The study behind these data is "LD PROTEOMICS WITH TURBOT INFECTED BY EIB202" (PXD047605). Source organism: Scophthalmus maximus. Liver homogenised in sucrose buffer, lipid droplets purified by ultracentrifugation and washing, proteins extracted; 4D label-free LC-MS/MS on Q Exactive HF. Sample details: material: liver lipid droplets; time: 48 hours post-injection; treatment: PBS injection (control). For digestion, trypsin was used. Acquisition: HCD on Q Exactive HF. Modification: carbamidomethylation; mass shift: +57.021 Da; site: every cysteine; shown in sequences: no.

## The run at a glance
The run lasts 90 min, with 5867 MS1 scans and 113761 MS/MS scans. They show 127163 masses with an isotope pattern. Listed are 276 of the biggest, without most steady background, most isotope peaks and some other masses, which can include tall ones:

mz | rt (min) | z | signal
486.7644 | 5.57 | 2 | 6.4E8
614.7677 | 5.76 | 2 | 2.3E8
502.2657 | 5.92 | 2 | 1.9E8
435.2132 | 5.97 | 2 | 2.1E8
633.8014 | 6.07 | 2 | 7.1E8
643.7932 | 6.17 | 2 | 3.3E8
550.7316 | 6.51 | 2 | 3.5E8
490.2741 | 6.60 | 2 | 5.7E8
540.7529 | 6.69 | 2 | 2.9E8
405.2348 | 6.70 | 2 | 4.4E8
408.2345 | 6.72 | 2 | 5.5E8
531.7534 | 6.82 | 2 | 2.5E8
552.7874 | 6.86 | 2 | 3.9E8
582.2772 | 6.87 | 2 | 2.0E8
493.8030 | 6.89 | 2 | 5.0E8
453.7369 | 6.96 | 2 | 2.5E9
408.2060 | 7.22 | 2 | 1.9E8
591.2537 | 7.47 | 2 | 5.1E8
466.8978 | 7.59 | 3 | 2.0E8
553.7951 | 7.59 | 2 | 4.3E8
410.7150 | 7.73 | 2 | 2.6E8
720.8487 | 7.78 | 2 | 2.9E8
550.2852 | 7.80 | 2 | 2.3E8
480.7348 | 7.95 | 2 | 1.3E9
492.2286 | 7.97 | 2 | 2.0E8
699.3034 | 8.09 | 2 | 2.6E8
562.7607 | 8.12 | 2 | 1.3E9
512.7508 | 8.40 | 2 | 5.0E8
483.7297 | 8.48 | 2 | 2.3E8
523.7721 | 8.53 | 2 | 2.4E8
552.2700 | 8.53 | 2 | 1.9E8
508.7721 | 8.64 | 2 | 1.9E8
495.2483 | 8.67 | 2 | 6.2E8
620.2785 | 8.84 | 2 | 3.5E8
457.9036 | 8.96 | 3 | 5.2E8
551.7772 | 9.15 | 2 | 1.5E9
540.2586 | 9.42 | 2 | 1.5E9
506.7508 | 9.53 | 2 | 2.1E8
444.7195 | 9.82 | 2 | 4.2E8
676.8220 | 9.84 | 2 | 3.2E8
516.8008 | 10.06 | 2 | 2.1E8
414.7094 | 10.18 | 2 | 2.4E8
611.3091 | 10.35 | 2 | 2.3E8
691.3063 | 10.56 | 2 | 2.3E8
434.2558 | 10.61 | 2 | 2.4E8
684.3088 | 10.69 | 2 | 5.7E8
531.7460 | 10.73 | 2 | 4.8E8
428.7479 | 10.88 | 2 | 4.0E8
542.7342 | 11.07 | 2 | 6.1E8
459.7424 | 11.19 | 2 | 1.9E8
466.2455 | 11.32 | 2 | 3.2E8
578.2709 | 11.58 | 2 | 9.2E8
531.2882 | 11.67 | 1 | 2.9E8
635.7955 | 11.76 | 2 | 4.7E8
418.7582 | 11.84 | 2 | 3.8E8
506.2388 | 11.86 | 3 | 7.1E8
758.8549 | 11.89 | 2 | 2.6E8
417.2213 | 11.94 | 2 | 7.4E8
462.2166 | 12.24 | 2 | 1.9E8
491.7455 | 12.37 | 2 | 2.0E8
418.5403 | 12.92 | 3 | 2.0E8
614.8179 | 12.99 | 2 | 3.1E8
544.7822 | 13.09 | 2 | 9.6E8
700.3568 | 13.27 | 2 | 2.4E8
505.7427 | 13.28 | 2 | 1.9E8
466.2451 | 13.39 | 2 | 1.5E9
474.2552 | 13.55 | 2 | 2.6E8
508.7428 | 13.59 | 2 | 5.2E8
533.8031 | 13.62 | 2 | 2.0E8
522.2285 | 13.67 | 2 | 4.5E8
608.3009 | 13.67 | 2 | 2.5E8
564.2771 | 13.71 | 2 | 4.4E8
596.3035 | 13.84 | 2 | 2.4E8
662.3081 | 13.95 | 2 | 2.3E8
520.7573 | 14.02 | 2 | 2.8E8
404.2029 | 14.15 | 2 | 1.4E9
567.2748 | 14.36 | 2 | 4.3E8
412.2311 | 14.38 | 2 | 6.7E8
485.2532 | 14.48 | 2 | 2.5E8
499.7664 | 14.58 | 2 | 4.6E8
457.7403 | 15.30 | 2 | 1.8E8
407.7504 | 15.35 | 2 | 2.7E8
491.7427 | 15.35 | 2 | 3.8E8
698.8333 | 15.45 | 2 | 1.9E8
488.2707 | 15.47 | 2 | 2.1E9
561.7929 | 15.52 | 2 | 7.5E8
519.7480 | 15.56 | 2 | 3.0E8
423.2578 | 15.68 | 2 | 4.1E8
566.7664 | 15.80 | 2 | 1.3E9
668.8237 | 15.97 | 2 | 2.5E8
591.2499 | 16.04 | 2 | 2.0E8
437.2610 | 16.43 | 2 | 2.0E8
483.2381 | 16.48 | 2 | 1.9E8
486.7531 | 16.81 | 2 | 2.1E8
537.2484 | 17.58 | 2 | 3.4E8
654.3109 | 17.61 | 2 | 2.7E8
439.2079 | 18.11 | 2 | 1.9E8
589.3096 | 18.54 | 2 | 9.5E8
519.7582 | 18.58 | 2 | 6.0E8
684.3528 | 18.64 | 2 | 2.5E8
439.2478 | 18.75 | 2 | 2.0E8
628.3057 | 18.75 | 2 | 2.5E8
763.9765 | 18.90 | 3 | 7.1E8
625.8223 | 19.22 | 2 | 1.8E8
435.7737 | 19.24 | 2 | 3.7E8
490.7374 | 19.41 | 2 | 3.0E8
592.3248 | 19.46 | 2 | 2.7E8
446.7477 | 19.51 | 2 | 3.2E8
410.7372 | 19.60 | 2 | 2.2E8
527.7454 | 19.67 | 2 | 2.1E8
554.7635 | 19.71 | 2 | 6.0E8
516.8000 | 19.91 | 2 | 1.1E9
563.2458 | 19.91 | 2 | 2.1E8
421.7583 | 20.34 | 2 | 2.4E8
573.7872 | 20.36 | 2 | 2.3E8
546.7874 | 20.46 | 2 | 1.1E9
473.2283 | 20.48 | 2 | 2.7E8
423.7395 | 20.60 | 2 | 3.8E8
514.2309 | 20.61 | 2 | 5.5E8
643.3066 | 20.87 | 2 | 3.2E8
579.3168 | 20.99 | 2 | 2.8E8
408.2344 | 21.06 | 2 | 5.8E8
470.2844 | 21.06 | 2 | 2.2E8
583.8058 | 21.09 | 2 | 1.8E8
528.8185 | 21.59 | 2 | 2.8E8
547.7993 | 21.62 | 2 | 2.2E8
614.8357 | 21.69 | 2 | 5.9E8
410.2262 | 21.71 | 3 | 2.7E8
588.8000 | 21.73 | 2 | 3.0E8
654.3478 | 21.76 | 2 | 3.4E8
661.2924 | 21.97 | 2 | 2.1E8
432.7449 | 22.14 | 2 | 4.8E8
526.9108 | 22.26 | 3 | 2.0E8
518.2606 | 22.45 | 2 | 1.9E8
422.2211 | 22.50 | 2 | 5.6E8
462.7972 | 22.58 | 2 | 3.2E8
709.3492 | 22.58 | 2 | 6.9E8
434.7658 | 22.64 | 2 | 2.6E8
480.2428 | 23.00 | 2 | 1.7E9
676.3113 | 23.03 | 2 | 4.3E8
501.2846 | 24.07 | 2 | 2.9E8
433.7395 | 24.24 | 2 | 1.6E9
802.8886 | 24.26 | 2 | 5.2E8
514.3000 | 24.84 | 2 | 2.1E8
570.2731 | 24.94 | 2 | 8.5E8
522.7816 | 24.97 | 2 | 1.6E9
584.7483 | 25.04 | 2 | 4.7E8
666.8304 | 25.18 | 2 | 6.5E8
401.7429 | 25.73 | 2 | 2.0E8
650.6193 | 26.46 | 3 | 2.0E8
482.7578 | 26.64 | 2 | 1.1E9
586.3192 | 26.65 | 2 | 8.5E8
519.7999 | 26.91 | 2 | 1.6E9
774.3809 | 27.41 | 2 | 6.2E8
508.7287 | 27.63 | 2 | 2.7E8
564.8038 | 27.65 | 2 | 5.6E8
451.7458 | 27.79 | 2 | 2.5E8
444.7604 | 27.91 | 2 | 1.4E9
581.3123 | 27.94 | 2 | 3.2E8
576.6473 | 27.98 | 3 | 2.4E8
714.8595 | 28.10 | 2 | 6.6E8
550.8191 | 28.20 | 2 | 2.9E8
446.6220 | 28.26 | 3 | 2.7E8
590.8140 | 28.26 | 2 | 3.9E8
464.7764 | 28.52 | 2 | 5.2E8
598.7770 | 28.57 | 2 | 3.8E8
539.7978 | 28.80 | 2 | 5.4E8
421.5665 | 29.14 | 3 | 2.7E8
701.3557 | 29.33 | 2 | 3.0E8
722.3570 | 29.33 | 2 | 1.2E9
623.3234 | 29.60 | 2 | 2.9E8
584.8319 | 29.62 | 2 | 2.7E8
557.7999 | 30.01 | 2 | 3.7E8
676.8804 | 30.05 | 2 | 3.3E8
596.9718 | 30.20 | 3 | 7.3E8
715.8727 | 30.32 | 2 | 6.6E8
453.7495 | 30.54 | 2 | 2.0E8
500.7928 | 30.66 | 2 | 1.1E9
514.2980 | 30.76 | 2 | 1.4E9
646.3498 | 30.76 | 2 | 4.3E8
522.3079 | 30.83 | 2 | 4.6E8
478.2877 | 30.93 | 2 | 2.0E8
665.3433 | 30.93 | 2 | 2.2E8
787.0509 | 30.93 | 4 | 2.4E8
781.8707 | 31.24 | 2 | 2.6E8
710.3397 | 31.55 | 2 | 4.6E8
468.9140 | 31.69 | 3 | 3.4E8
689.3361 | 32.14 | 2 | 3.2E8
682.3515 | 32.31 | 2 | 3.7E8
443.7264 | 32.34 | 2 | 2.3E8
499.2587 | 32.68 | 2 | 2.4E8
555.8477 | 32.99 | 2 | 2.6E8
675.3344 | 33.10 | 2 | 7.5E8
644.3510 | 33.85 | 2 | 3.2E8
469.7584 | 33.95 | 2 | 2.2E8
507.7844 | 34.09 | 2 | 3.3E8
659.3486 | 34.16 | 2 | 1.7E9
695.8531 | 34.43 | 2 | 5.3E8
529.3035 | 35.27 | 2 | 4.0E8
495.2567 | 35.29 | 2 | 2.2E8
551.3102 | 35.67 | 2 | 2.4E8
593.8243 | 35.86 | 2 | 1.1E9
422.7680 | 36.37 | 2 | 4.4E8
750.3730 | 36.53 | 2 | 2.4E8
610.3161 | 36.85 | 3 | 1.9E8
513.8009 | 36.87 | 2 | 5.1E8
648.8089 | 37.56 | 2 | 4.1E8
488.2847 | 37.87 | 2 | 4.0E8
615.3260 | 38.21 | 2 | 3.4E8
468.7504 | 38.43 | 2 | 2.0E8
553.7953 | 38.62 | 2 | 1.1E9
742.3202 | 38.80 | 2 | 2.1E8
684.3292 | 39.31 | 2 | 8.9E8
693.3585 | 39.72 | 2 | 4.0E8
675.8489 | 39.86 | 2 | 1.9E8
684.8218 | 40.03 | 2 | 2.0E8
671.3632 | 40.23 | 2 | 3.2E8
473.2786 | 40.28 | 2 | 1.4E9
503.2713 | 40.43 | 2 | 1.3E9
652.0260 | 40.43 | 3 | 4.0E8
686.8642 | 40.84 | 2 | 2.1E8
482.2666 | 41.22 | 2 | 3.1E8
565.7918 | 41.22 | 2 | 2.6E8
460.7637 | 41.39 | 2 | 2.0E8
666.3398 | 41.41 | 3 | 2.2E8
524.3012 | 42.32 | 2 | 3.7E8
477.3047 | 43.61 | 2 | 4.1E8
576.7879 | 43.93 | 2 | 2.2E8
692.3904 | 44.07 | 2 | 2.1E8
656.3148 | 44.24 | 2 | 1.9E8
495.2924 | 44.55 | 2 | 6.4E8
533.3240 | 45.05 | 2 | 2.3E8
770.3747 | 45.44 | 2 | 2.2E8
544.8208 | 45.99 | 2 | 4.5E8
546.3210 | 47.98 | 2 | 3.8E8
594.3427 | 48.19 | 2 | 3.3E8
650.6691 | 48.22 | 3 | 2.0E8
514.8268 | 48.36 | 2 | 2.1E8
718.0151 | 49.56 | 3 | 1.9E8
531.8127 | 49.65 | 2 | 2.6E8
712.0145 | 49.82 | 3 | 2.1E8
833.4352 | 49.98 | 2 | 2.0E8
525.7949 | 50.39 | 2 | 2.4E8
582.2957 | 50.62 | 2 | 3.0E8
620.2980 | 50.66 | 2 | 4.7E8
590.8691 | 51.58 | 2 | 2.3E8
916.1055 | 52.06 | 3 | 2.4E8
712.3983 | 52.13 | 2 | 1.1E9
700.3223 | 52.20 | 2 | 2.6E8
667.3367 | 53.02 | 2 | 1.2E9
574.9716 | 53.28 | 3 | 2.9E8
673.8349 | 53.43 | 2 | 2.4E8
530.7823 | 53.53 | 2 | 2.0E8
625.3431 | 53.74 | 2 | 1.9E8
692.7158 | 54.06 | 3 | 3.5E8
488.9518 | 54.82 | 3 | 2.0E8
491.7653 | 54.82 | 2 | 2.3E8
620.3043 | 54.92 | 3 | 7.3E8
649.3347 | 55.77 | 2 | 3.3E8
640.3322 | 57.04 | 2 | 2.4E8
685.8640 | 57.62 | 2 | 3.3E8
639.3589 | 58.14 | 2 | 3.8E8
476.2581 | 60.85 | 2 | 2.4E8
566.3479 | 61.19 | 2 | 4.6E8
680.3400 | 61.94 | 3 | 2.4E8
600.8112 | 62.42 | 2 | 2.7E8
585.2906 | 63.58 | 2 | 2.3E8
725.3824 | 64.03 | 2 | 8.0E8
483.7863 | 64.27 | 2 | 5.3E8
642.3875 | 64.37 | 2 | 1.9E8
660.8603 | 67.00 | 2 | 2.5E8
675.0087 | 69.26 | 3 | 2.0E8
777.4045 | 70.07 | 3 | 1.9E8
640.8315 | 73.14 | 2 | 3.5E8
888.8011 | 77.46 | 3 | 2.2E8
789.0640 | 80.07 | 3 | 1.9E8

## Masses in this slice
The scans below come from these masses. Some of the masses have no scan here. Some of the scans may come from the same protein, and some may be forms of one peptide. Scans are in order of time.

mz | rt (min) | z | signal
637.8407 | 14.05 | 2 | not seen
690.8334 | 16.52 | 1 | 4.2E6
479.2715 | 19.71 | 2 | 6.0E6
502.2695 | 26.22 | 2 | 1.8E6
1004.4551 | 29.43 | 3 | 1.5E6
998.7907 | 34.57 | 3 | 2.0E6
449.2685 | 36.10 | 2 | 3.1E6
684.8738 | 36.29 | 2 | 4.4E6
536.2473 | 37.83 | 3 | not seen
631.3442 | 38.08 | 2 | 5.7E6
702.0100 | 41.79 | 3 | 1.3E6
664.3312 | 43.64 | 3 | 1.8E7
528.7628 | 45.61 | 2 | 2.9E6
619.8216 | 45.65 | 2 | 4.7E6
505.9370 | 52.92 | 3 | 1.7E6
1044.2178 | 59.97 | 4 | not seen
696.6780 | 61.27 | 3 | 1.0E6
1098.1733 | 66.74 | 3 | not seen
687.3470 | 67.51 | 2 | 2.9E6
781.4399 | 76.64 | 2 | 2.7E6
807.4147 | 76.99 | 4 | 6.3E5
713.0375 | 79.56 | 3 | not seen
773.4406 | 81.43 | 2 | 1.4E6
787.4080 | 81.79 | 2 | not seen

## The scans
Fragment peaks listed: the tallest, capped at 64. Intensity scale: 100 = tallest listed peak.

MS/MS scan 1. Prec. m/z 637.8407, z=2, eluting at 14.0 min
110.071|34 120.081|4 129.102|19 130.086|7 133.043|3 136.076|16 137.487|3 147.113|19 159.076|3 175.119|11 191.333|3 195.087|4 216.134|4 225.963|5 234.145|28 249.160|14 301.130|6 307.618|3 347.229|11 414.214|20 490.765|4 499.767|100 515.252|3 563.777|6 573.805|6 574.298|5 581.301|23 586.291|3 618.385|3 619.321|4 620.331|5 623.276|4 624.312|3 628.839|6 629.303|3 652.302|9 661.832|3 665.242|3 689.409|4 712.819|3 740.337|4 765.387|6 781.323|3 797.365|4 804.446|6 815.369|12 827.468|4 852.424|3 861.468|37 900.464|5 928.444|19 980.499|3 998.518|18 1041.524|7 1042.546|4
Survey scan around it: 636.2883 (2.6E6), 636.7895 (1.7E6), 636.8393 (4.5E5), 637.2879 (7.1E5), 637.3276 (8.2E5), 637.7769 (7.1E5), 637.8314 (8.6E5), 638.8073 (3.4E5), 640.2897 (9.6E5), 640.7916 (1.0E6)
Top candidate: IYHGDATGIISK, probability 99%
From: Putative integrin alpha-9 (SMAX5B_016869, A0A2U9CDL6)
Explained peaks: y1 (147.113); y2 (234.145); y3 (347.229); y6 (618.385); y8 (804.446); y9 (861.468); y10 (998.518); y10++ (499.767); y11++ (581.301); b3 (414.214); b8 (815.369); b9 (928.444); y1-H2O (129.102); y1-NH3 (130.086); y2-H2O (216.134); y10-H2O++ (490.765); b7-H2O (740.337); b8-H2O (797.365); a2 (249.160); a9 (900.464); precursor-H2O++ (628.839); internal TG (159.076); internal HG (195.087); internal YH (301.130); imm. H (110.071); imm. Y (136.076)

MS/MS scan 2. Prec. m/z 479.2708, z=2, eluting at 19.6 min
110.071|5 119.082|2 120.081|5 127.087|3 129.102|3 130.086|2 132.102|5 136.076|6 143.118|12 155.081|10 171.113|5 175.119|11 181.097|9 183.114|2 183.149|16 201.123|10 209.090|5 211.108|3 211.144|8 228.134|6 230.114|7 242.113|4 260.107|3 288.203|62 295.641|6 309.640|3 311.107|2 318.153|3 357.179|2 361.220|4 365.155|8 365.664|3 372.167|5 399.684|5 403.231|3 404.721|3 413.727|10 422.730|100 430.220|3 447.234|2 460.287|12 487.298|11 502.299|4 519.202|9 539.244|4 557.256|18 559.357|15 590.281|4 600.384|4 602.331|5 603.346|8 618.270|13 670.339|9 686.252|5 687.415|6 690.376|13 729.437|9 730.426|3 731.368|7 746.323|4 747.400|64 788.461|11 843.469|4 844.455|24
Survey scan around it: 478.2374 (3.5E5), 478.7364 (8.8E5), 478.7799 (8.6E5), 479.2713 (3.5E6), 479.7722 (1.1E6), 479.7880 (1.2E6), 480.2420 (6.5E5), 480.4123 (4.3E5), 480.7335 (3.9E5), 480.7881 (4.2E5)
Top candidate: LPGSTVDIR, probability 99%
From: Putative integrin alpha-9 (SMAX5B_016869, A0A2U9CDL6)
Explained peaks: y1 (175.119); y2 (288.203); y3 (403.231); y4 (502.299); y5 (603.346); y6 (690.376); y7 (747.400); y8 (844.455); y8++ (422.730); b2 (211.144); b7 (670.339); y8-H2O++ (413.727); a2 (183.149); internal PG-CO (127.087); internal PG (155.081); internal TV-H2O (183.114); internal TV (201.123); internal PGS (242.113); internal PGSTVD (557.256)
Further peaks fit a co-eluting peptide: LNEILQAR (2+), giving b2 (228.134); b3 (357.179); y4 (487.298); y5 (600.384); y7 (843.469)

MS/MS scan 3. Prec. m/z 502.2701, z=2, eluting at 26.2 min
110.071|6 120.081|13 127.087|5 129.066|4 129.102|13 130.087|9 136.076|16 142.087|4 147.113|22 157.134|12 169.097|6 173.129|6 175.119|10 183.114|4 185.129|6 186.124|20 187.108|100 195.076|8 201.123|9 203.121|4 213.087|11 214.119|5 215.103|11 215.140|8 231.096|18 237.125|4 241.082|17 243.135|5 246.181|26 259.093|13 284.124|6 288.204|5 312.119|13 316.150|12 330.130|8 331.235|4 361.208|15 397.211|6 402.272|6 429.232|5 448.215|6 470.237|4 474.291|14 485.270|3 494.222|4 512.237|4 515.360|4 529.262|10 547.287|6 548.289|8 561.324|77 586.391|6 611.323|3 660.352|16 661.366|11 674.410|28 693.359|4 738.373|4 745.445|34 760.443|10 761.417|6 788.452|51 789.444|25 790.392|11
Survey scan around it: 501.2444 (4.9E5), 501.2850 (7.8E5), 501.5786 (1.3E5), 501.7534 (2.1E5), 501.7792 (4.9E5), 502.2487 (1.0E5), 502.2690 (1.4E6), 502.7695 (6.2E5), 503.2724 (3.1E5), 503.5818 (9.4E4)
Top candidate: EEALSIDVK, probability 99%
From: Putative integrin alpha-9 (SMAX5B_016869, A0A2U9CDL6)
Explained peaks: y1 (147.113); y2 (246.181); y3 (361.208); y4 (474.291); y5 (561.324); y6 (674.410); y7 (745.445); b2 (259.093); b3 (330.130); y1-H2O (129.102); y1-NH3 (130.087); y8-NH3++ (429.232); b2-H2O (241.082); b3-H2O (312.119); b5-H2O (512.237); a2 (231.096); internal SID (316.150)

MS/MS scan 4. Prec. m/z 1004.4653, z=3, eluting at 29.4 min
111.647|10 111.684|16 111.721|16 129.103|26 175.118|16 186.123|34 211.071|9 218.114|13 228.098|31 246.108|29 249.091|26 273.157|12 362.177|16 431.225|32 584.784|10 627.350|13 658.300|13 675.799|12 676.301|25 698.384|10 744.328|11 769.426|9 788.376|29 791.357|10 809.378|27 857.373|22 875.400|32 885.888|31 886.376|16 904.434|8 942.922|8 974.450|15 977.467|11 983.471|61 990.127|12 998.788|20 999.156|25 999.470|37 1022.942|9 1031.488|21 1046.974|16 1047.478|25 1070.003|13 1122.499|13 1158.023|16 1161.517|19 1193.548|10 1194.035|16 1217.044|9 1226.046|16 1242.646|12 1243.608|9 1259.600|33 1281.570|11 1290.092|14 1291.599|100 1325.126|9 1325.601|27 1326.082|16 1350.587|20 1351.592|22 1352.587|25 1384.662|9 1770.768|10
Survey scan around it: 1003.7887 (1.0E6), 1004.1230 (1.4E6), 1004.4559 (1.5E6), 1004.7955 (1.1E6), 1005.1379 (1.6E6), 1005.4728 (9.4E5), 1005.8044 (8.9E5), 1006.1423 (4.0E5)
Top candidate: M(+15.99)TLAQQTQSGPGTINDPCFHPGYTESR isolated at M+2, probability 45%
From: Ectonucleoside triphosphate diphosphohydrolase 1 (entpd1, A0A6A4RYC9), if the peptide is right
Explained peaks: y1 (175.118); y7 (809.378); y11 (1350.587); y11++ (675.799); y17++ (974.450); b2 (249.091); b3 (362.177); y7-H2O (791.357); y11++ iso1 (676.301); y11 iso1 (1351.592); y11 iso2 (1352.587)

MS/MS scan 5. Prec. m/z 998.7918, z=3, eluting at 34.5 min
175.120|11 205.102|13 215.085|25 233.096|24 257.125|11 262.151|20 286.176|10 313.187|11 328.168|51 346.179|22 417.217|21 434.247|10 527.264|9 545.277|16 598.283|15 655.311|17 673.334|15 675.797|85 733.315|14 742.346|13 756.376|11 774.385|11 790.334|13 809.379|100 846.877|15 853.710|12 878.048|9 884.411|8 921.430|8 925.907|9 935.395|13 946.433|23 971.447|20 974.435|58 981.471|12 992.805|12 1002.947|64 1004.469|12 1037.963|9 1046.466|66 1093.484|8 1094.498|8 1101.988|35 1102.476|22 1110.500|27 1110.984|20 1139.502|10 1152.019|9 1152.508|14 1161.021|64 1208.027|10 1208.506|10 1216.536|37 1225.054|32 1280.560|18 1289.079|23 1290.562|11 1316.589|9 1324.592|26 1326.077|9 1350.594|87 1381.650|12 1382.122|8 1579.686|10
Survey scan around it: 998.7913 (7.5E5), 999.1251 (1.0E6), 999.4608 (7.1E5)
Top candidate: MTLAQQTQSGPGTINDPCFHPGYTESR isolated at M+1, probability 99%
From: Ectonucleoside triphosphate diphosphohydrolase 1 (entpd1, A0A6A4RYC9)
Explained peaks: y1 (175.120); y2 (262.151); y5 (655.311); y7 (809.379); y8 (946.433); y11 (1350.594); y11++ (675.797); y12++ (733.315); y13 (1579.686); y13++ (790.334); y14++ (846.877); y16++ (925.907); y17++ (974.435); y18++ (1002.947); y19++ (1046.466); y20++ (1110.500); y21++ (1161.021); y22++ (1225.054); y23++ (1289.079); y24++ (1324.592); b2 (233.096); b3 (346.179); b4 (417.217); b5 (545.277); b6 (673.334); b7 (774.385); y19-NH3++ (1037.963); y20-NH3++ (1101.988); y21-H2O++ (1152.019); y21-NH3++ (1152.508); y22-NH3++ (1216.536); y23-NH3++ (1280.560); b2-H2O (215.085); b3-H2O (328.168); b5-H2O (527.264); b7-H2O (756.376); b9-H2O (971.447); a2 (205.102); internal QQ (257.125); internal TLA (286.176); internal LAQ (313.187); internal PGTIND (598.283)

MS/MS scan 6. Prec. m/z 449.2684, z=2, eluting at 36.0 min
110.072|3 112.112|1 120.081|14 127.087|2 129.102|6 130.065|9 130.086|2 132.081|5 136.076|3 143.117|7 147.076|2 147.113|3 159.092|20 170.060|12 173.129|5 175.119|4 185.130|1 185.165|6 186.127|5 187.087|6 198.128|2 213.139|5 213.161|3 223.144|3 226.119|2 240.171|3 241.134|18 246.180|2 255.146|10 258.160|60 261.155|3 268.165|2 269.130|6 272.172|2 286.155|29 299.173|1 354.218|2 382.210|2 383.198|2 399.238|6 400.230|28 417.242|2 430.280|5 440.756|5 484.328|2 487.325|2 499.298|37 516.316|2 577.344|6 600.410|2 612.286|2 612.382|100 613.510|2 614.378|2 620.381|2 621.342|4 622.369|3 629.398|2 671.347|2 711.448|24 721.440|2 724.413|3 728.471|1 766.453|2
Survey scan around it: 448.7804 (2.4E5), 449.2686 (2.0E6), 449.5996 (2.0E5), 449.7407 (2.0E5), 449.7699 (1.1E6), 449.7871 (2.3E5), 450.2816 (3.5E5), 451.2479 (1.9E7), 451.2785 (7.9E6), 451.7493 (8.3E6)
Top candidate: WVIVGAPR, probability 99%
From: Putative integrin alpha-9 (SMAX5B_016869, A0A2U9CDL6)
Explained peaks: y1 (175.119); y2 (272.172); y4 (400.230); y5 (499.298); y6 (612.382); y7 (711.448); b2 (286.155); b3 (399.238); y2-NH3 (255.146); y4-NH3 (383.198); a2 (258.160); precursor-NH3++ (440.756); internal VI-CO (185.165); internal VI (213.161); internal GAP (226.119); imm. W (159.092)

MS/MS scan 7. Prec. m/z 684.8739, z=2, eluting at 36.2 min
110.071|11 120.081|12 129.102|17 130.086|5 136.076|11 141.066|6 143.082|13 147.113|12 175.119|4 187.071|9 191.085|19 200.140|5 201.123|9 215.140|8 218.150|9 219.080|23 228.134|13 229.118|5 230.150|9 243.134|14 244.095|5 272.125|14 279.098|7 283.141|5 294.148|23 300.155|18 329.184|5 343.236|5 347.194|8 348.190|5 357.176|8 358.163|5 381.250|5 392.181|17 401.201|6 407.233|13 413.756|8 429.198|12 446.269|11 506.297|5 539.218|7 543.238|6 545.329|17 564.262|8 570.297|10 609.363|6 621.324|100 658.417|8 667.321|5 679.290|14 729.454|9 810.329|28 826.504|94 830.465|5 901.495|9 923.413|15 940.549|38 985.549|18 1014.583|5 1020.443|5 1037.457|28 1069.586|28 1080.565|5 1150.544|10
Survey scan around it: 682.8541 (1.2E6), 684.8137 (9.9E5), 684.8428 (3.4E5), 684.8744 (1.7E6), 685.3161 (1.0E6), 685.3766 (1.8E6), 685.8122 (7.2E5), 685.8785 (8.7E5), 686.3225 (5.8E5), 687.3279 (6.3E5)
Top candidate: ADIENPAIVVEAK, probability 99%
From: Pyridoxal kinase (LOC118283219, A0A2U9C8N9)
Explained peaks: y1 (147.113); y2 (218.150); y3 (347.194); y4 (446.269); y5 (545.329); y6 (658.417); y7 (729.454); y8 (826.504); y8++ (413.756); y9 (940.549); y10 (1069.586); b2 (187.071); b3 (300.155); b4 (429.198); b5 (543.238); y1-H2O (129.102); y1-NH3 (130.086); y2-H2O (200.140); y2-NH3 (201.123); y3-H2O (329.184); a4 (401.201); internal NPA (283.141); internal IEN (357.176); internal DIE (358.163); internal PAIV (381.250); internal PAIVVE (609.363)
Further peaks fit a co-eluting peptide: SMINLMDTDGSGK (2+), giving b2 (219.080); y4 (348.190); y6 (564.262); y7 (679.290); y8 (810.329); y9 (923.413); y10 (1037.457); y11 (1150.544)

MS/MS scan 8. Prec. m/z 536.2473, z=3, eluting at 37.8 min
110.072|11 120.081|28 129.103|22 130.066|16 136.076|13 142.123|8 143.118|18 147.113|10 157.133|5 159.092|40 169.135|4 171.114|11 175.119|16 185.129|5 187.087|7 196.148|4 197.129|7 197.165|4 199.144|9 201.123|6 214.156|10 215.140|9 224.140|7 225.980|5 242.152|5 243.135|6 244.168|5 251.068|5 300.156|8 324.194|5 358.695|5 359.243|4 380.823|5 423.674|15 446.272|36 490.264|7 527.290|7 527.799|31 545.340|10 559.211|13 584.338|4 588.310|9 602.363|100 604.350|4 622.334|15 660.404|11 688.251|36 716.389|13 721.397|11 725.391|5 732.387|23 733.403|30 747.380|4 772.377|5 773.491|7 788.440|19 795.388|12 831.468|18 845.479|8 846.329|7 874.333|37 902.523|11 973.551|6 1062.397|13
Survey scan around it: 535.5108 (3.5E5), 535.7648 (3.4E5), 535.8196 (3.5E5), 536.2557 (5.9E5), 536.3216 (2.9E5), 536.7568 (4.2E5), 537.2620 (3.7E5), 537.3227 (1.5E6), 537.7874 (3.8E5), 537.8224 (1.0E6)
Top candidate: GDRDDEWMGVSLAR, probability 99%
From: Putative integrin alpha-9 (SMAX5B_016869, A0A2U9CDL6)
Explained peaks: y1 (175.119); y3 (359.243); y4 (446.272); y5 (545.340); y6 (602.363); y7 (733.403); b5 (559.211); b6 (688.251); b7 (874.333); b9 (1062.397); y7-NH3++ (358.695); internal LA-CO (157.133); internal LA (185.129); internal SL (201.123); imm. W (159.092)

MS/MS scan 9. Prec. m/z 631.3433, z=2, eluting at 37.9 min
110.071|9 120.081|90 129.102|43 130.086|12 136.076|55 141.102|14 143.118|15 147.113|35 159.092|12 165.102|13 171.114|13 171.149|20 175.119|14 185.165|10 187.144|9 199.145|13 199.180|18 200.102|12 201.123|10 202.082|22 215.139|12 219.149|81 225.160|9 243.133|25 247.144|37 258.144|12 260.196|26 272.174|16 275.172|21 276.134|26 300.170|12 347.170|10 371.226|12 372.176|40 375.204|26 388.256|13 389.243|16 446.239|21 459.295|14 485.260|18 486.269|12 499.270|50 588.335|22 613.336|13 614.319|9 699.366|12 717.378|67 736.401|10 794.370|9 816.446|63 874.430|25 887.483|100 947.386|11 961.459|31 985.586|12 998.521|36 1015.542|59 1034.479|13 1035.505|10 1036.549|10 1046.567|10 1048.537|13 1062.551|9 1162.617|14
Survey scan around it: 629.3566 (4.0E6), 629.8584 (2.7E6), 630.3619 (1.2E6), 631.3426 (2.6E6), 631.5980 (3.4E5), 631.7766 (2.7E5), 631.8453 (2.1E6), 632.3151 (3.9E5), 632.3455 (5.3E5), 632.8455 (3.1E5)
Top candidate: VFQAVEEALQK, probability 99%
From: Ectonucleoside triphosphate diphosphohydrolase 1 (entpd1, A0A6A4RYC9)
Explained peaks: y1 (147.113); y2 (275.172); y3 (388.256); y4 (459.295); y5 (588.335); y6 (717.378); y7 (816.446); y8 (887.483); y9 (1015.542); y10 (1162.617); b2 (247.144); b3 (375.204); b4 (446.239); b8 (874.430); y1-H2O (129.102); y1-NH3 (130.086); y2-NH3 (258.144); y3-NH3 (371.226); y6-H2O (699.366); y9-NH3 (998.521); y9-H2O++ (499.270); a2 (219.149); internal AV-CO (143.118); internal AV (171.114); internal QA (200.102); internal FQ (276.134); internal FQA (347.170); imm. F (120.081)

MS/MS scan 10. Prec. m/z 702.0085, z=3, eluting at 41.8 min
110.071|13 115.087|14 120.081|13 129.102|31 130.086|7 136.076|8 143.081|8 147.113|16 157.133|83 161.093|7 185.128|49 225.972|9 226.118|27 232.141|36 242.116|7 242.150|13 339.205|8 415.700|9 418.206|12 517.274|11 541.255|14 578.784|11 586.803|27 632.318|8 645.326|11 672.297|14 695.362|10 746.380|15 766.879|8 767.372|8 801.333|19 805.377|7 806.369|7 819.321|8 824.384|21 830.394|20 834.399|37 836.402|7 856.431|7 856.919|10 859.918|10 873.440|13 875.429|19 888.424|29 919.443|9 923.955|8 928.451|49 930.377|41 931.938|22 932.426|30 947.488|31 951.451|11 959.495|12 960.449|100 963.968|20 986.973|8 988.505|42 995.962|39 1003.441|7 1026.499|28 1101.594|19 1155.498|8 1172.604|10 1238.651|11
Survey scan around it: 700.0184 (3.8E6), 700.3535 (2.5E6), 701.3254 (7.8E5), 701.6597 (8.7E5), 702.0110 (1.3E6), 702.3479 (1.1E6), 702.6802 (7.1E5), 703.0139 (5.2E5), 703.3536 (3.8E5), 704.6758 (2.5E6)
Top candidate: LAGSGADM(+15.99)FHIIETQVADGR, probability 99%
From: Putative integrin alpha-9 (SMAX5B_016869, A0A2U9CDL6)
Explained peaks: y2 (232.141); y4 (418.206); y5 (517.274); y6 (645.326); y7 (746.380); y8 (875.429); y9 (988.505); y10 (1101.594); y11 (1238.651); y13++ (766.879); y15++ (859.918); y16++ (888.424); y17++ (931.938); y18++ (960.449); y19++ (995.962); b2 (185.128); b3 (242.150); b10 (1003.441); y18-CH4SO++ (928.451); y18-H2O++ (951.451); y19-CH4SO++ (963.968); y19-H2O++ (986.973); a2 (157.133); imm. H (110.071); imm. F (120.081)
Further peaks fit a co-eluting peptide: GGHFAAMEEPQLMAEDIQK (3+), giving y1 (147.113); b6 (541.255); b7 (672.297); b8 (801.333); y7 (834.399); b9 (930.377); y8 (947.488); y10 (1172.604)

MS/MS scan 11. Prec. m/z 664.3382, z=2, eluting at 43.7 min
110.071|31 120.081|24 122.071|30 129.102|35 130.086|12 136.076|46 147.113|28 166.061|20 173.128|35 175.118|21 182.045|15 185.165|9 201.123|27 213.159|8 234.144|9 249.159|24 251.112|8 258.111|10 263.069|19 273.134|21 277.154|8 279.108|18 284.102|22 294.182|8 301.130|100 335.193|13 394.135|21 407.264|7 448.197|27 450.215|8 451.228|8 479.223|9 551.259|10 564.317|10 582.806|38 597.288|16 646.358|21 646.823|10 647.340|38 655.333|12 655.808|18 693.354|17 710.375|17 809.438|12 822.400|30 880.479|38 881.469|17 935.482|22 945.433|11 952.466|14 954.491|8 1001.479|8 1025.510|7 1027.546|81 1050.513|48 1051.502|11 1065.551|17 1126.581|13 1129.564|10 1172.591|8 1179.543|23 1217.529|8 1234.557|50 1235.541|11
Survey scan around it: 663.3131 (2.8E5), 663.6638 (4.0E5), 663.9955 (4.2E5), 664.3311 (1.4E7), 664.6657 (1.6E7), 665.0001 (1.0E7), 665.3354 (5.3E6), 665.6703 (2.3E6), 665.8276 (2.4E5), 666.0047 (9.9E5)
Top candidate: YHFAVIFDTSK, probability 99%
From: Putative integrin alpha-9 (SMAX5B_016869, A0A2U9CDL6)
Explained peaks: y1 (147.113); y2 (234.144); y3 (335.193); y4 (450.215); y5 (597.288); y6 (710.375); y7 (809.438); y8 (880.479); y9 (1027.546); y10++ (582.806); b2 (301.130); b3 (448.197); y1-H2O (129.102); y1-NH3 (130.086); y6-NH3 (693.354); a2 (273.134); precursor-H2O++ (655.333); internal VI-CO (185.165); internal VI (213.159); imm. H (110.071); imm. F (120.081); imm. Y (136.076)

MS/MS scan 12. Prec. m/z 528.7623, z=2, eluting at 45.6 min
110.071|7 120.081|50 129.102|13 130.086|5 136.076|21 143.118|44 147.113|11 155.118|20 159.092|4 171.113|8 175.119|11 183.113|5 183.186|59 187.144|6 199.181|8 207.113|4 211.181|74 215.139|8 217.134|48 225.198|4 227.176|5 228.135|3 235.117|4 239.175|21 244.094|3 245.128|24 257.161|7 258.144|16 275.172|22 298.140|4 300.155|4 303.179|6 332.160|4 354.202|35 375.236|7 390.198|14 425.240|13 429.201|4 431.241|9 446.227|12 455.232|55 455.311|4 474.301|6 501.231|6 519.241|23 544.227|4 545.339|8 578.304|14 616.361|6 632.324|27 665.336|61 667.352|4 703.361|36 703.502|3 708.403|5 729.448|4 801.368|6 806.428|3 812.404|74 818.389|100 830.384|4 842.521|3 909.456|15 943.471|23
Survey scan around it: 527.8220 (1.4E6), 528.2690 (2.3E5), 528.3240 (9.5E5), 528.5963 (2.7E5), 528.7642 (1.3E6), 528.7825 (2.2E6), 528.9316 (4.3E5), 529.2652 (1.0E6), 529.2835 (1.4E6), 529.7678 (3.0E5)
Top candidate: FPFSFQGAR, probability 90%
From: Ectonucleoside triphosphate diphosphohydrolase 1 (entpd1, A0A6A4RYC9)
Explained peaks: y1 (175.119); y3 (303.179); y5 (578.304); y6 (665.336); y7 (812.404); y8 (909.456); y8++ (455.232); b2 (245.128); y8-H2O++ (446.227); a2 (217.134); internal PFS (332.160); imm. F (120.081)

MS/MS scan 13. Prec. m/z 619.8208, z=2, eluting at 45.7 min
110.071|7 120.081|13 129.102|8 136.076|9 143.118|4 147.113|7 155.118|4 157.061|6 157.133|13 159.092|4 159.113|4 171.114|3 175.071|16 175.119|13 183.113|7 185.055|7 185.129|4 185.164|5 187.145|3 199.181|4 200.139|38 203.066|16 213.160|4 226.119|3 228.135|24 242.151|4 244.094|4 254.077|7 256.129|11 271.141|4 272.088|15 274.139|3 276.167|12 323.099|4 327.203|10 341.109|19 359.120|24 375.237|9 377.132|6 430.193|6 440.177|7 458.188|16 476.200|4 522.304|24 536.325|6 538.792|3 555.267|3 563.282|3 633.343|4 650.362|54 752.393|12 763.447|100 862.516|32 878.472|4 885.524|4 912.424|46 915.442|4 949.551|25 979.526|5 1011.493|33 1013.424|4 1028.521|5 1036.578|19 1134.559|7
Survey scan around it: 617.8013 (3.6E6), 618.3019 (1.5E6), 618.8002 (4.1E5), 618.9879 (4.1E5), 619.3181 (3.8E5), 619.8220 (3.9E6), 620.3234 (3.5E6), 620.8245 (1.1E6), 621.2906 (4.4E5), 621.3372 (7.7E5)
Top candidate: DSSSVIQFVTR, probability 99%
From: Putative integrin alpha-9 (SMAX5B_016869, A0A2U9CDL6)
Explained peaks: y1 (175.119); y2 (276.167); y3 (375.237); y4 (522.304); y5 (650.362); y6 (763.447); y7 (862.516); y8 (949.551); y9 (1036.578); b2 (203.066); b4 (377.132); b5 (476.200); b2-H2O (185.055); b3-H2O (272.088); b4-H2O (359.120); b5-H2O (458.188); a2 (175.071); internal VI-CO (185.164); internal VI (213.160); internal IQ (242.151); internal SSV-H2O (256.129); internal SSV (274.139); imm. F (120.081)
Further peaks fit a co-eluting peptide: NLVCTDLFTR (2+), giving b2 (228.135); b3 (327.203); y6 (752.393); y7 (912.424); y8 (1011.493)

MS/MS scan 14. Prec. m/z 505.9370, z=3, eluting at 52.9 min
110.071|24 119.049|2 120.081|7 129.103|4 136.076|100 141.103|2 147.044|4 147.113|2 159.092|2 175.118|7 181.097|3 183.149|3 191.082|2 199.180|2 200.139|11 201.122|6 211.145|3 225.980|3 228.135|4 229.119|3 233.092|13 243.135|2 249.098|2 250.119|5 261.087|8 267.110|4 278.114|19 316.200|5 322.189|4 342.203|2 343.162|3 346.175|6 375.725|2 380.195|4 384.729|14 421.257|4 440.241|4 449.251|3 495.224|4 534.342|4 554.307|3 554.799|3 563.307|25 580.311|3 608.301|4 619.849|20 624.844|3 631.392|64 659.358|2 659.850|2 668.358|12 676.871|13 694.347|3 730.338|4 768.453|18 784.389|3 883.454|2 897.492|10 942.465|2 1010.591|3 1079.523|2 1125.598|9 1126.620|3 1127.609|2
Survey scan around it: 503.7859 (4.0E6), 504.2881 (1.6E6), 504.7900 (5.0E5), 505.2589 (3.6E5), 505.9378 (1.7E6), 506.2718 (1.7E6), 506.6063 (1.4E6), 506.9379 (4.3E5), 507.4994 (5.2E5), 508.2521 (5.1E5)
Top candidate: YNIDLEHPLVFR, probability 99%
From: Putative integrin alpha-9 (SMAX5B_016869, A0A2U9CDL6)
Explained peaks: y1 (175.118); y2 (322.189); y3 (421.257); y4 (534.342); y5 (631.392); y5++ (316.200); y6 (768.453); y6++ (384.729); y7 (897.492); y7++ (449.251); y8 (1010.591); y9 (1125.598); y9++ (563.307); y10++ (619.849); y11++ (676.871); b2 (278.114); y7-H2O++ (440.241); y9-H2O++ (554.307); y9-NH3++ (554.799); y11-NH3++ (668.358); b2-NH3 (261.087); b6-H2O (730.338); a2 (250.119); internal PL-CO (183.149); internal NI-CO (200.139); internal ID-CO (201.122); internal PL (211.145); internal NI (228.135); internal ID (229.119); internal LE (243.135); internal EH-H2O (249.098); internal EH (267.110); internal IDL (342.203); internal NID (343.162); internal LEH (380.195); internal DLEH (495.224); imm. H (110.071); imm. F (120.081); imm. Y (136.076)

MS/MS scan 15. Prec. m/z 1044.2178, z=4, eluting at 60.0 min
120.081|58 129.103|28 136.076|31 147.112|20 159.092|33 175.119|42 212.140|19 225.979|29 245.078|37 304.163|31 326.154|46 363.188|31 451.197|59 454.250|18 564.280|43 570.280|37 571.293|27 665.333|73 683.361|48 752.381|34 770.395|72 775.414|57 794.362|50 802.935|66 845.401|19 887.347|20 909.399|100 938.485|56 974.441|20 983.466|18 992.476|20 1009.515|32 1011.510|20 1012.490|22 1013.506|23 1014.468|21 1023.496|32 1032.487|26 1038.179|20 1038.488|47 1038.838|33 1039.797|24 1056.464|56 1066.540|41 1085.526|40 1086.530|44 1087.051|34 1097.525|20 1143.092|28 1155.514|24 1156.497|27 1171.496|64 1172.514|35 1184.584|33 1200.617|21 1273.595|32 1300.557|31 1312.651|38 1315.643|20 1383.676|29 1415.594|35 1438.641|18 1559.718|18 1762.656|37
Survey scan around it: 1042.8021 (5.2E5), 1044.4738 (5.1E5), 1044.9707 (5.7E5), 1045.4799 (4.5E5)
Top candidate: PTIEELSPAAGPVSVRPPEDEIDDDEDEDFDETLM(+15.99)ER, probability 99%
From: Meiotic recombination protein DMC1/LIM15 homolog (F2P81_022065, A0A6A4S3T8)
Explained peaks: y1 (175.119); y2 (304.163); y3 (451.197); y4 (564.280); y5 (665.333); y6 (794.362); y7 (909.399); y8 (1056.464); y9 (1171.496); y10 (1300.557); b5 (570.280); b6 (683.361); b7 (770.395); b9 (938.485); b10 (1009.515); b11 (1066.540); b16++ (802.935); b21++ (1086.530); b22++ (1143.092); b23++ (1200.617); b25++ (1315.643); b29++ (1559.718); y7-CH4SO (845.401); y8-CH4SO (992.476); b7-H2O (752.381); b20-NH3++ (1013.506); internal ED (245.078); imm. F (120.081)

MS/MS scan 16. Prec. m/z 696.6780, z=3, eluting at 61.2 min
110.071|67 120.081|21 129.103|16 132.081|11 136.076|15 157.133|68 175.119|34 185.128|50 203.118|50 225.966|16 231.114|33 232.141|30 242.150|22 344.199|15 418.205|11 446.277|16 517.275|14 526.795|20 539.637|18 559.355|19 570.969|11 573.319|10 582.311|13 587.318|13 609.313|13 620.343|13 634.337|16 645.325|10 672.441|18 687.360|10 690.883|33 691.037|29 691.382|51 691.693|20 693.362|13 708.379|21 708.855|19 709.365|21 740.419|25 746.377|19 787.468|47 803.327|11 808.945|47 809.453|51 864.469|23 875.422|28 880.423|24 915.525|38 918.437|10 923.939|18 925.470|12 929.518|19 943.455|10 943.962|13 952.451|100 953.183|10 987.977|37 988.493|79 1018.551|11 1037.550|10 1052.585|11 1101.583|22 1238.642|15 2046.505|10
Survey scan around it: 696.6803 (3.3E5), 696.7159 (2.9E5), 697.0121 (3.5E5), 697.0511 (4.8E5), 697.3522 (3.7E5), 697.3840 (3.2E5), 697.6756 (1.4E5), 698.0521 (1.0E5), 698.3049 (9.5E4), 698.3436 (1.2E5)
Relative to scan 10, this peptide measures about 15.99 Da lighter. Shared peaks include scan 10's y4, y5, y6, y7, y8, y9, y10 and y11. Moved by the same mass, divided by the ion's charge: that scan's y16++ to 880.423, y17++ to 923.939, y18++ to 952.451, y19++ to 987.977.
Top candidate: LAGSGADMFHIIETQVADGR, probability 99%
From: Putative integrin alpha-9 (SMAX5B_016869, A0A2U9CDL6)
Explained peaks: y1 (175.119); y2 (232.141); y4 (418.205); y5 (517.275); y6 (645.325); y7 (746.377); y8 (875.422); y9 (988.493); y10 (1101.583); y11 (1238.642); y12++ (693.362); y16++ (880.423); y17++ (923.939); y18++ (952.451); y19++ (987.977); b2 (185.128); b3 (242.150); y18-H2O++ (943.455); a2 (157.133); imm. H (110.071); imm. F (120.081); y18-H2O++ iso1 (943.962)

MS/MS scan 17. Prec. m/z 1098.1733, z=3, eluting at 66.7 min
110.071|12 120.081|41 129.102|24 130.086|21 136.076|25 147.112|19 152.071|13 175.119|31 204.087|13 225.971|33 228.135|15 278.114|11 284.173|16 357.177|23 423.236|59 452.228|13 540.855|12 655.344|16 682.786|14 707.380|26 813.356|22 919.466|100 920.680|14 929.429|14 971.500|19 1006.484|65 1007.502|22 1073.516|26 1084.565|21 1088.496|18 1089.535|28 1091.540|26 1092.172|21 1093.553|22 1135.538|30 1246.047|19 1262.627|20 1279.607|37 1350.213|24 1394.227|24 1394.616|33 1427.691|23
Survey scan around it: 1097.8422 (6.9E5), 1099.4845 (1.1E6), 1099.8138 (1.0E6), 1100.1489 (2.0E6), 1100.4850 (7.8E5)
Top candidate: GALDLGGASTQISFVSDNYDGSESPDNAVTFR isolated at M+2, probability 50%; or GALDLGGASTQISFVSDN(+0.98)YDGSESPDNAVTFR isolated at M+1, probability 35%
The 1 Da shift has two readings: isotope or deamidation.
From: Ectonucleoside triphosphate diphosphohydrolase 1 (entpd1, A0A6A4RYC9)
Explained peaks under the best match: y1 (175.119); y3 (423.236); y6 (707.380); y8 (919.466); y9 (1006.484); y10 (1135.538); y12 (1279.607); y13 (1394.616); b4 (357.177); b8 (655.344); b12 (1084.565); internal LGG (228.135); internal NY (278.114); imm. F (120.081); imm. Y (136.076)

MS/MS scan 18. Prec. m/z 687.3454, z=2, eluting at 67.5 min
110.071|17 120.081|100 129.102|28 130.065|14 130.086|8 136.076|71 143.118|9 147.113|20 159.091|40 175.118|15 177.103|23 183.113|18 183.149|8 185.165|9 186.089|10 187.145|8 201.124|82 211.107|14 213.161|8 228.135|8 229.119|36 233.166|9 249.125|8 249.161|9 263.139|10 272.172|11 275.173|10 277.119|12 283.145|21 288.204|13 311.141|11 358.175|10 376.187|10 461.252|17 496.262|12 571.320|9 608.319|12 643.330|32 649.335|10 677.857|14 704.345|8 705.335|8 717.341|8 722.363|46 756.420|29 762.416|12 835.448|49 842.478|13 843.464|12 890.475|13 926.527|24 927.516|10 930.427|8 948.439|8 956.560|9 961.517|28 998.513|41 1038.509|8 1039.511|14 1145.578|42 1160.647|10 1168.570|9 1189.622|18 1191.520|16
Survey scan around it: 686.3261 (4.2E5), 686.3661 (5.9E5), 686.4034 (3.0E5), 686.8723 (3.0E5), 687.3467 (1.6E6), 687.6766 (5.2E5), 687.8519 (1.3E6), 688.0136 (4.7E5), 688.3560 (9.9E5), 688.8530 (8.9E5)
Top candidate: EVFYINFWQK, probability 99%
From: Putative integrin alpha-9 (SMAX5B_016869, A0A2U9CDL6)
Explained peaks: y1 (147.113); y2 (275.173); y3 (461.252); y4 (608.319); y5 (722.363); y6 (835.448); y7 (998.513); y8 (1145.578); b2 (229.119); b3 (376.187); y1-H2O (129.102); y1-NH3 (130.086); y5-NH3 (705.335); b2-H2O (211.107); b3-H2O (358.175); a2 (201.124); internal IN (228.135); internal FY-CO (283.145); internal FY (311.141); imm. F (120.081); imm. Y (136.076); imm. W (159.091)
Further peaks fit a co-eluting peptide: GQDLAQLMTEIR (2+), giving y1 (175.118); b2 (186.089); y2 (288.204); y5 (649.335); y6 (762.416); y7 (890.475); y8 (961.517); y10 (1189.622)

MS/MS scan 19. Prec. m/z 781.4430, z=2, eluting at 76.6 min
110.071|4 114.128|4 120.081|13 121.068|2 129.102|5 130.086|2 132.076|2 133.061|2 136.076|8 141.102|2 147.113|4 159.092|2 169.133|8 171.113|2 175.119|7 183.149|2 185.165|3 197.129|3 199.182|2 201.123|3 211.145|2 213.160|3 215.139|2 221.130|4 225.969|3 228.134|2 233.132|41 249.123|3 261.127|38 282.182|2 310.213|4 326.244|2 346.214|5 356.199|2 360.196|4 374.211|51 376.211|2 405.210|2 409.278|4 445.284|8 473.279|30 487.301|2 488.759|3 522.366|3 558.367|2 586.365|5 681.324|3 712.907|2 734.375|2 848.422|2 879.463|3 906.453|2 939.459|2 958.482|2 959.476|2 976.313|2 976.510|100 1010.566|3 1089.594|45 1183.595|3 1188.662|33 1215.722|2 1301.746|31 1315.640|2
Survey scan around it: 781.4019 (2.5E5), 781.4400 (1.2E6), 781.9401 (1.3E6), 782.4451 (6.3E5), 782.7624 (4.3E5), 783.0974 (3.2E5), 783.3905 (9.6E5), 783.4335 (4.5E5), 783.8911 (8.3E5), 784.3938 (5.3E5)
Top candidate: M(+15.99)ILVLPVVFETER, probability 90%
From: Meiotic recombination protein DMC1/LIM15 homolog (F2P81_022065, A0A6A4S3T8)
Explained peaks: y1 (175.119); y3 (405.210); y5 (681.324); y7 (879.463); y8 (976.510); y8++ (488.759); y9 (1089.594); y10 (1188.662); y11 (1301.746); b2 (261.127); b3 (374.211); b4 (473.279); b5 (586.365); y8-NH3 (959.476); b2-CH4SO (197.129); b3-CH4SO (310.213); b3-H2O (356.199); b4-CH4SO (409.278); b5-CH4SO (522.366); a2 (233.132); a3 (346.214); a4 (445.284); a5 (558.367); internal LP-CO (183.149); internal LV-CO (185.165); internal LP (211.145); internal LV (213.160); internal ILV (326.244); imm. F (120.081)

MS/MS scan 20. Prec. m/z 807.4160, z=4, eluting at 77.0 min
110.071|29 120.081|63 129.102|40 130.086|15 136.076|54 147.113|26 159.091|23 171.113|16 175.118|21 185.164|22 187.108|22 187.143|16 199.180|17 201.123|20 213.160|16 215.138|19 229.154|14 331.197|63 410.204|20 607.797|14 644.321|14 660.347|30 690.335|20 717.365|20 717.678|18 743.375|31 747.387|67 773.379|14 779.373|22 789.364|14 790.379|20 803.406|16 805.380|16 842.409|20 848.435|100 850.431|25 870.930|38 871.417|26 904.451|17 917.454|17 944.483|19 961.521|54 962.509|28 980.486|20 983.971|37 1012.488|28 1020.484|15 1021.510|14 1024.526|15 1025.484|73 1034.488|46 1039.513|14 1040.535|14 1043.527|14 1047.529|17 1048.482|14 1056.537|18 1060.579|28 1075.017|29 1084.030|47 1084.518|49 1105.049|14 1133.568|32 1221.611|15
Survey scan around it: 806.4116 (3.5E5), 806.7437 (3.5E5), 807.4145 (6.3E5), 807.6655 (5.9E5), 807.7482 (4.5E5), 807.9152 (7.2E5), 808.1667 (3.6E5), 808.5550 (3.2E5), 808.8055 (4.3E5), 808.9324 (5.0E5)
Top candidate: TKEDAVEVMDLLHAMGPETVVLTSTDLPSK, probability 90%
From: Pyridoxal kinase (LOC118283219, A0A2U9C8N9)
Explained peaks: y1 (147.113); y3 (331.197); y6 (660.347); y7 (747.387); y8 (848.435); y9 (961.521); y10 (1060.579); b6 (644.321); b7 (773.379); b15++ (842.409); b16++ (870.930); b18++ (983.971); b19++ (1034.488); b20++ (1084.030); b21++ (1133.568); y1-H2O (129.102); y1-NH3 (130.086); y9-NH3 (944.483); b19-H2O++ (1025.484); b20-H2O++ (1075.017); internal AV (171.113); internal VL-CO (185.164); internal LT-CO (187.143); internal TV (201.123); internal VL (213.160); internal LT (215.138); imm. H (110.071)

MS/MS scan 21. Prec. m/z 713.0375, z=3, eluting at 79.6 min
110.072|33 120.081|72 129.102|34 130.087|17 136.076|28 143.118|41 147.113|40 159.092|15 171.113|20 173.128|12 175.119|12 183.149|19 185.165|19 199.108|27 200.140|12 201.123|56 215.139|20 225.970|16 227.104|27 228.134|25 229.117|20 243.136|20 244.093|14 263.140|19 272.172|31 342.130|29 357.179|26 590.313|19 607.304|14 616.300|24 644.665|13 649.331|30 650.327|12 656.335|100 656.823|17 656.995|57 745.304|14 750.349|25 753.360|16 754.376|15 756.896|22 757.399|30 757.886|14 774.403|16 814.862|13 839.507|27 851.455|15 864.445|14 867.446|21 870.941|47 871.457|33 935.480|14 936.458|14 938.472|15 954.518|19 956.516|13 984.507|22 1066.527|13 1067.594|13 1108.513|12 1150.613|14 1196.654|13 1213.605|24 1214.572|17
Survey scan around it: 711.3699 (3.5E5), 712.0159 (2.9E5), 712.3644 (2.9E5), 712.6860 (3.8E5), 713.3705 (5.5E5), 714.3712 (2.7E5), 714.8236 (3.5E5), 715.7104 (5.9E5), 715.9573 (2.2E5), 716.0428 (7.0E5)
Top candidate: GLPEDISLVFEALHSQEPR, probability 99%
From: Putative integrin alpha-9 (SMAX5B_016869, A0A2U9CDL6)
Explained peaks: y1 (175.119); y2 (272.172); y5 (616.300); y6 (753.360); y9 (1066.527); y10 (1213.605); y10++ (607.304); y11++ (656.823); y13++ (756.896); y15++ (870.941); y16++ (935.480); y17+++ (656.335); b2 (171.113); a2 (143.118); internal PED (342.130); imm. H (110.072); imm. F (120.081); y13++ iso1 (757.399)

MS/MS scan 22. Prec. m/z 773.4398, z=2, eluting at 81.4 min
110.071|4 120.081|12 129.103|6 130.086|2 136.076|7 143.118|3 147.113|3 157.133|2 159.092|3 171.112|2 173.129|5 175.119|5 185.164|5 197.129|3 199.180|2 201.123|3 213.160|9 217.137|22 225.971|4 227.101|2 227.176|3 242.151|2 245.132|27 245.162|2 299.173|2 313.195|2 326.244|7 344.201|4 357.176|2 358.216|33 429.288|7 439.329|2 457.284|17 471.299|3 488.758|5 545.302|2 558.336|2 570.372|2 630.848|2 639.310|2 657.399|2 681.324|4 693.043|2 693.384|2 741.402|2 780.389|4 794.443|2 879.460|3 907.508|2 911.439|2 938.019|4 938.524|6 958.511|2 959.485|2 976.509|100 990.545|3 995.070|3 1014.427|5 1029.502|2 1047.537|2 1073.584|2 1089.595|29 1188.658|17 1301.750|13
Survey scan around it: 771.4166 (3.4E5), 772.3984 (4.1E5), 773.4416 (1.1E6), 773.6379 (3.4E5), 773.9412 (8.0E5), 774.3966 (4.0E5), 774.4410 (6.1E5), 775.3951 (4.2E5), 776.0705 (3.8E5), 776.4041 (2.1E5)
Compared with scan 19, this peptide measures about 16.01 Da lighter. Shared peaks include scan 19's y1, y5, y7, y8, y8++, y9, y10 and y11. Shifted by that mass: that scan's b4 to 457.284, b5 to 570.372.
Top candidate: MILVLPVVFETER, probability 99%
From: Meiotic recombination protein DMC1/LIM15 homolog (F2P81_022065, A0A6A4S3T8)
Explained peaks: y1 (175.119); y5 (681.324); y6 (780.389); y7 (879.460); y8 (976.509); y8++ (488.758); y9 (1089.595); y9++ (545.302); y10 (1188.658); y11 (1301.750); b2 (245.132); b3 (358.216); b4 (457.284); b5 (570.372); y8-H2O (958.511); y8-NH3 (959.485); a2 (217.137); a4 (429.288); internal LV-CO (185.164); internal PV (197.129); internal IL-CO (199.180); internal LV (213.160); internal IL (227.176); internal ILV (326.244); internal ILVL (439.329); imm. F (120.081)

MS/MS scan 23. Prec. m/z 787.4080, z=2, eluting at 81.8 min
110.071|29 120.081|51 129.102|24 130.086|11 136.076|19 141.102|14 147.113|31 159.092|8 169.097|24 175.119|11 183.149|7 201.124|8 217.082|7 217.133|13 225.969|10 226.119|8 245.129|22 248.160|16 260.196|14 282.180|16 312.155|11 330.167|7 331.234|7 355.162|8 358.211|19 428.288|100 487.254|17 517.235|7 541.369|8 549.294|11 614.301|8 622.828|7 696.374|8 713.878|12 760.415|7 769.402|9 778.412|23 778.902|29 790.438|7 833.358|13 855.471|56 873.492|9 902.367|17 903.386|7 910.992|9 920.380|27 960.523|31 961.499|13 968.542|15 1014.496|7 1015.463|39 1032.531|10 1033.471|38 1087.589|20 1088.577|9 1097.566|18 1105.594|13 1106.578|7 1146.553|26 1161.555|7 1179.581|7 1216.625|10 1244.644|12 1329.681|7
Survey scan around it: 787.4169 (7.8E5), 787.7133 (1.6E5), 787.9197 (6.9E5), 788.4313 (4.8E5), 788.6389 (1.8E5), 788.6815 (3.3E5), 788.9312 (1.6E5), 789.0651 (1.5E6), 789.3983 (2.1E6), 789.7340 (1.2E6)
Top candidate: ESIFHSIFAFFTK, probability 99%
From: Putative integrin alpha-9 (SMAX5B_016869, A0A2U9CDL6)
Explained peaks: y1 (147.113); y2 (248.160); y6 (760.415); y7 (873.492); y8 (960.523); y9 (1097.566); y9++ (549.294); y10 (1244.644); y10++ (622.828); b2 (217.082); b3 (330.167); b5 (614.301); b9 (1032.531); b10 (1179.581); y1-H2O (129.102); y1-NH3 (130.086); y7-H2O (855.471); y12-H2O++ (713.878); b3-H2O (312.155); b9-H2O (1014.496); b10-H2O (1161.555); precursor-H2O++ (778.412); precursor-NH3++ (778.902); imm. H (110.071); imm. F (120.081)

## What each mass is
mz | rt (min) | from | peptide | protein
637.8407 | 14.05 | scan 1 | IYHGDATGIISK | Putative integrin alpha-9 (A0A2U9CDL6)
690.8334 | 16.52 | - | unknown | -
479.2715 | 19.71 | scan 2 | LPGSTVDIR | Putative integrin alpha-9 (A0A2U9CDL6)
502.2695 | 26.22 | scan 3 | EEALSIDVK | Putative integrin alpha-9 (A0A2U9CDL6)
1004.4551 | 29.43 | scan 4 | M(+15.99)TLAQQTQSGPGTINDPCFHPGYTESR isolated at M+2 (only a guess) | entpd1, if the peptide is right
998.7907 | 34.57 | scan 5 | MTLAQQTQSGPGTINDPCFHPGYTESR isolated at M+1 | entpd1
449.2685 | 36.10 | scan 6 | WVIVGAPR | Putative integrin alpha-9 (A0A2U9CDL6)
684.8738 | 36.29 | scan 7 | ADIENPAIVVEAK | Pyridoxal kinase (A0A2U9C8N9)
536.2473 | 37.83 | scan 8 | GDRDDEWMGVSLAR | Putative integrin alpha-9 (A0A2U9CDL6)
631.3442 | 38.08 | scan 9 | VFQAVEEALQK | entpd1
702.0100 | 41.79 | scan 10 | LAGSGADM(+15.99)FHIIETQVADGR | Putative integrin alpha-9 (A0A2U9CDL6)
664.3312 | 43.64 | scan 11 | YHFAVIFDTSK | Putative integrin alpha-9 (A0A2U9CDL6)
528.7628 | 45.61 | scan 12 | FPFSFQGAR | entpd1
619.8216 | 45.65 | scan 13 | DSSSVIQFVTR | Putative integrin alpha-9 (A0A2U9CDL6)
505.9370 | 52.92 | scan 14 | YNIDLEHPLVFR | Putative integrin alpha-9 (A0A2U9CDL6)
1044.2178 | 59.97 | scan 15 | PTIEELSPAAGPVSVRPPEDEIDDDEDEDFDETLM(+15.99)ER | Meiotic recombination protein DMC1/LIM15 homolog (A0A6A4S3T8)
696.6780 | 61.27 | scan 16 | LAGSGADMFHIIETQVADGR | Putative integrin alpha-9 (A0A2U9CDL6)
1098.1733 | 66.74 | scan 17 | GALDLGGASTQISFVSDNYDGSESPDNAVTFR isolated at M+2 (uncertain) | entpd1
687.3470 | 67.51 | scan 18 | EVFYINFWQK | Putative integrin alpha-9 (A0A2U9CDL6)
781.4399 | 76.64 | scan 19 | M(+15.99)ILVLPVVFETER | Meiotic recombination protein DMC1/LIM15 homolog (A0A6A4S3T8)
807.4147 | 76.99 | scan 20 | TKEDAVEVMDLLHAMGPETVVLTSTDLPSK | Pyridoxal kinase (A0A2U9C8N9)
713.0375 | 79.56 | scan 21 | GLPEDISLVFEALHSQEPR | Putative integrin alpha-9 (A0A2U9CDL6)
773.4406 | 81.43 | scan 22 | MILVLPVVFETER | Meiotic recombination protein DMC1/LIM15 homolog (A0A6A4S3T8)
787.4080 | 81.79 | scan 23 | ESIFHSIFAFFTK | Putative integrin alpha-9 (A0A2U9CDL6)

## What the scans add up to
- Scans 1, 2, 3, 6, 8, 10, 11, 13, 14, 16, 18, 21 and 23: 12 peptides of Putative integrin alpha-9 (SMAX5B_016869, A0A2U9CDL6). These scans cover residues 32-43, 64-71, 120-133, 398-409, 680-689, 719-729, 818-826, 831-850, 869-881, 909-917, 928-938 and 953-971 of its 1031 residues.
- Scans 5, 9, 12 and 17: 4 peptides of Ectonucleoside triphosphate diphosphohydrolase 1 (entpd1, A0A6A4RYC9). These scans cover residues 142-161, 191-222 and 246-272 of its 491 residues. Scan 4 may belong here too.
- Scans 7 and 20: 2 peptides of Pyridoxal kinase (LOC118283219, A0A2U9C8N9). These scans cover residues 158-187 and 292-304 of its 311 residues.
- Scans 15, 19 and 22: 2 peptides of Meiotic recombination protein DMC1/LIM15 homolog (F2P81_022065, A0A6A4S3T8). These scans cover residues 2-38 and 84-96 of its 416 residues.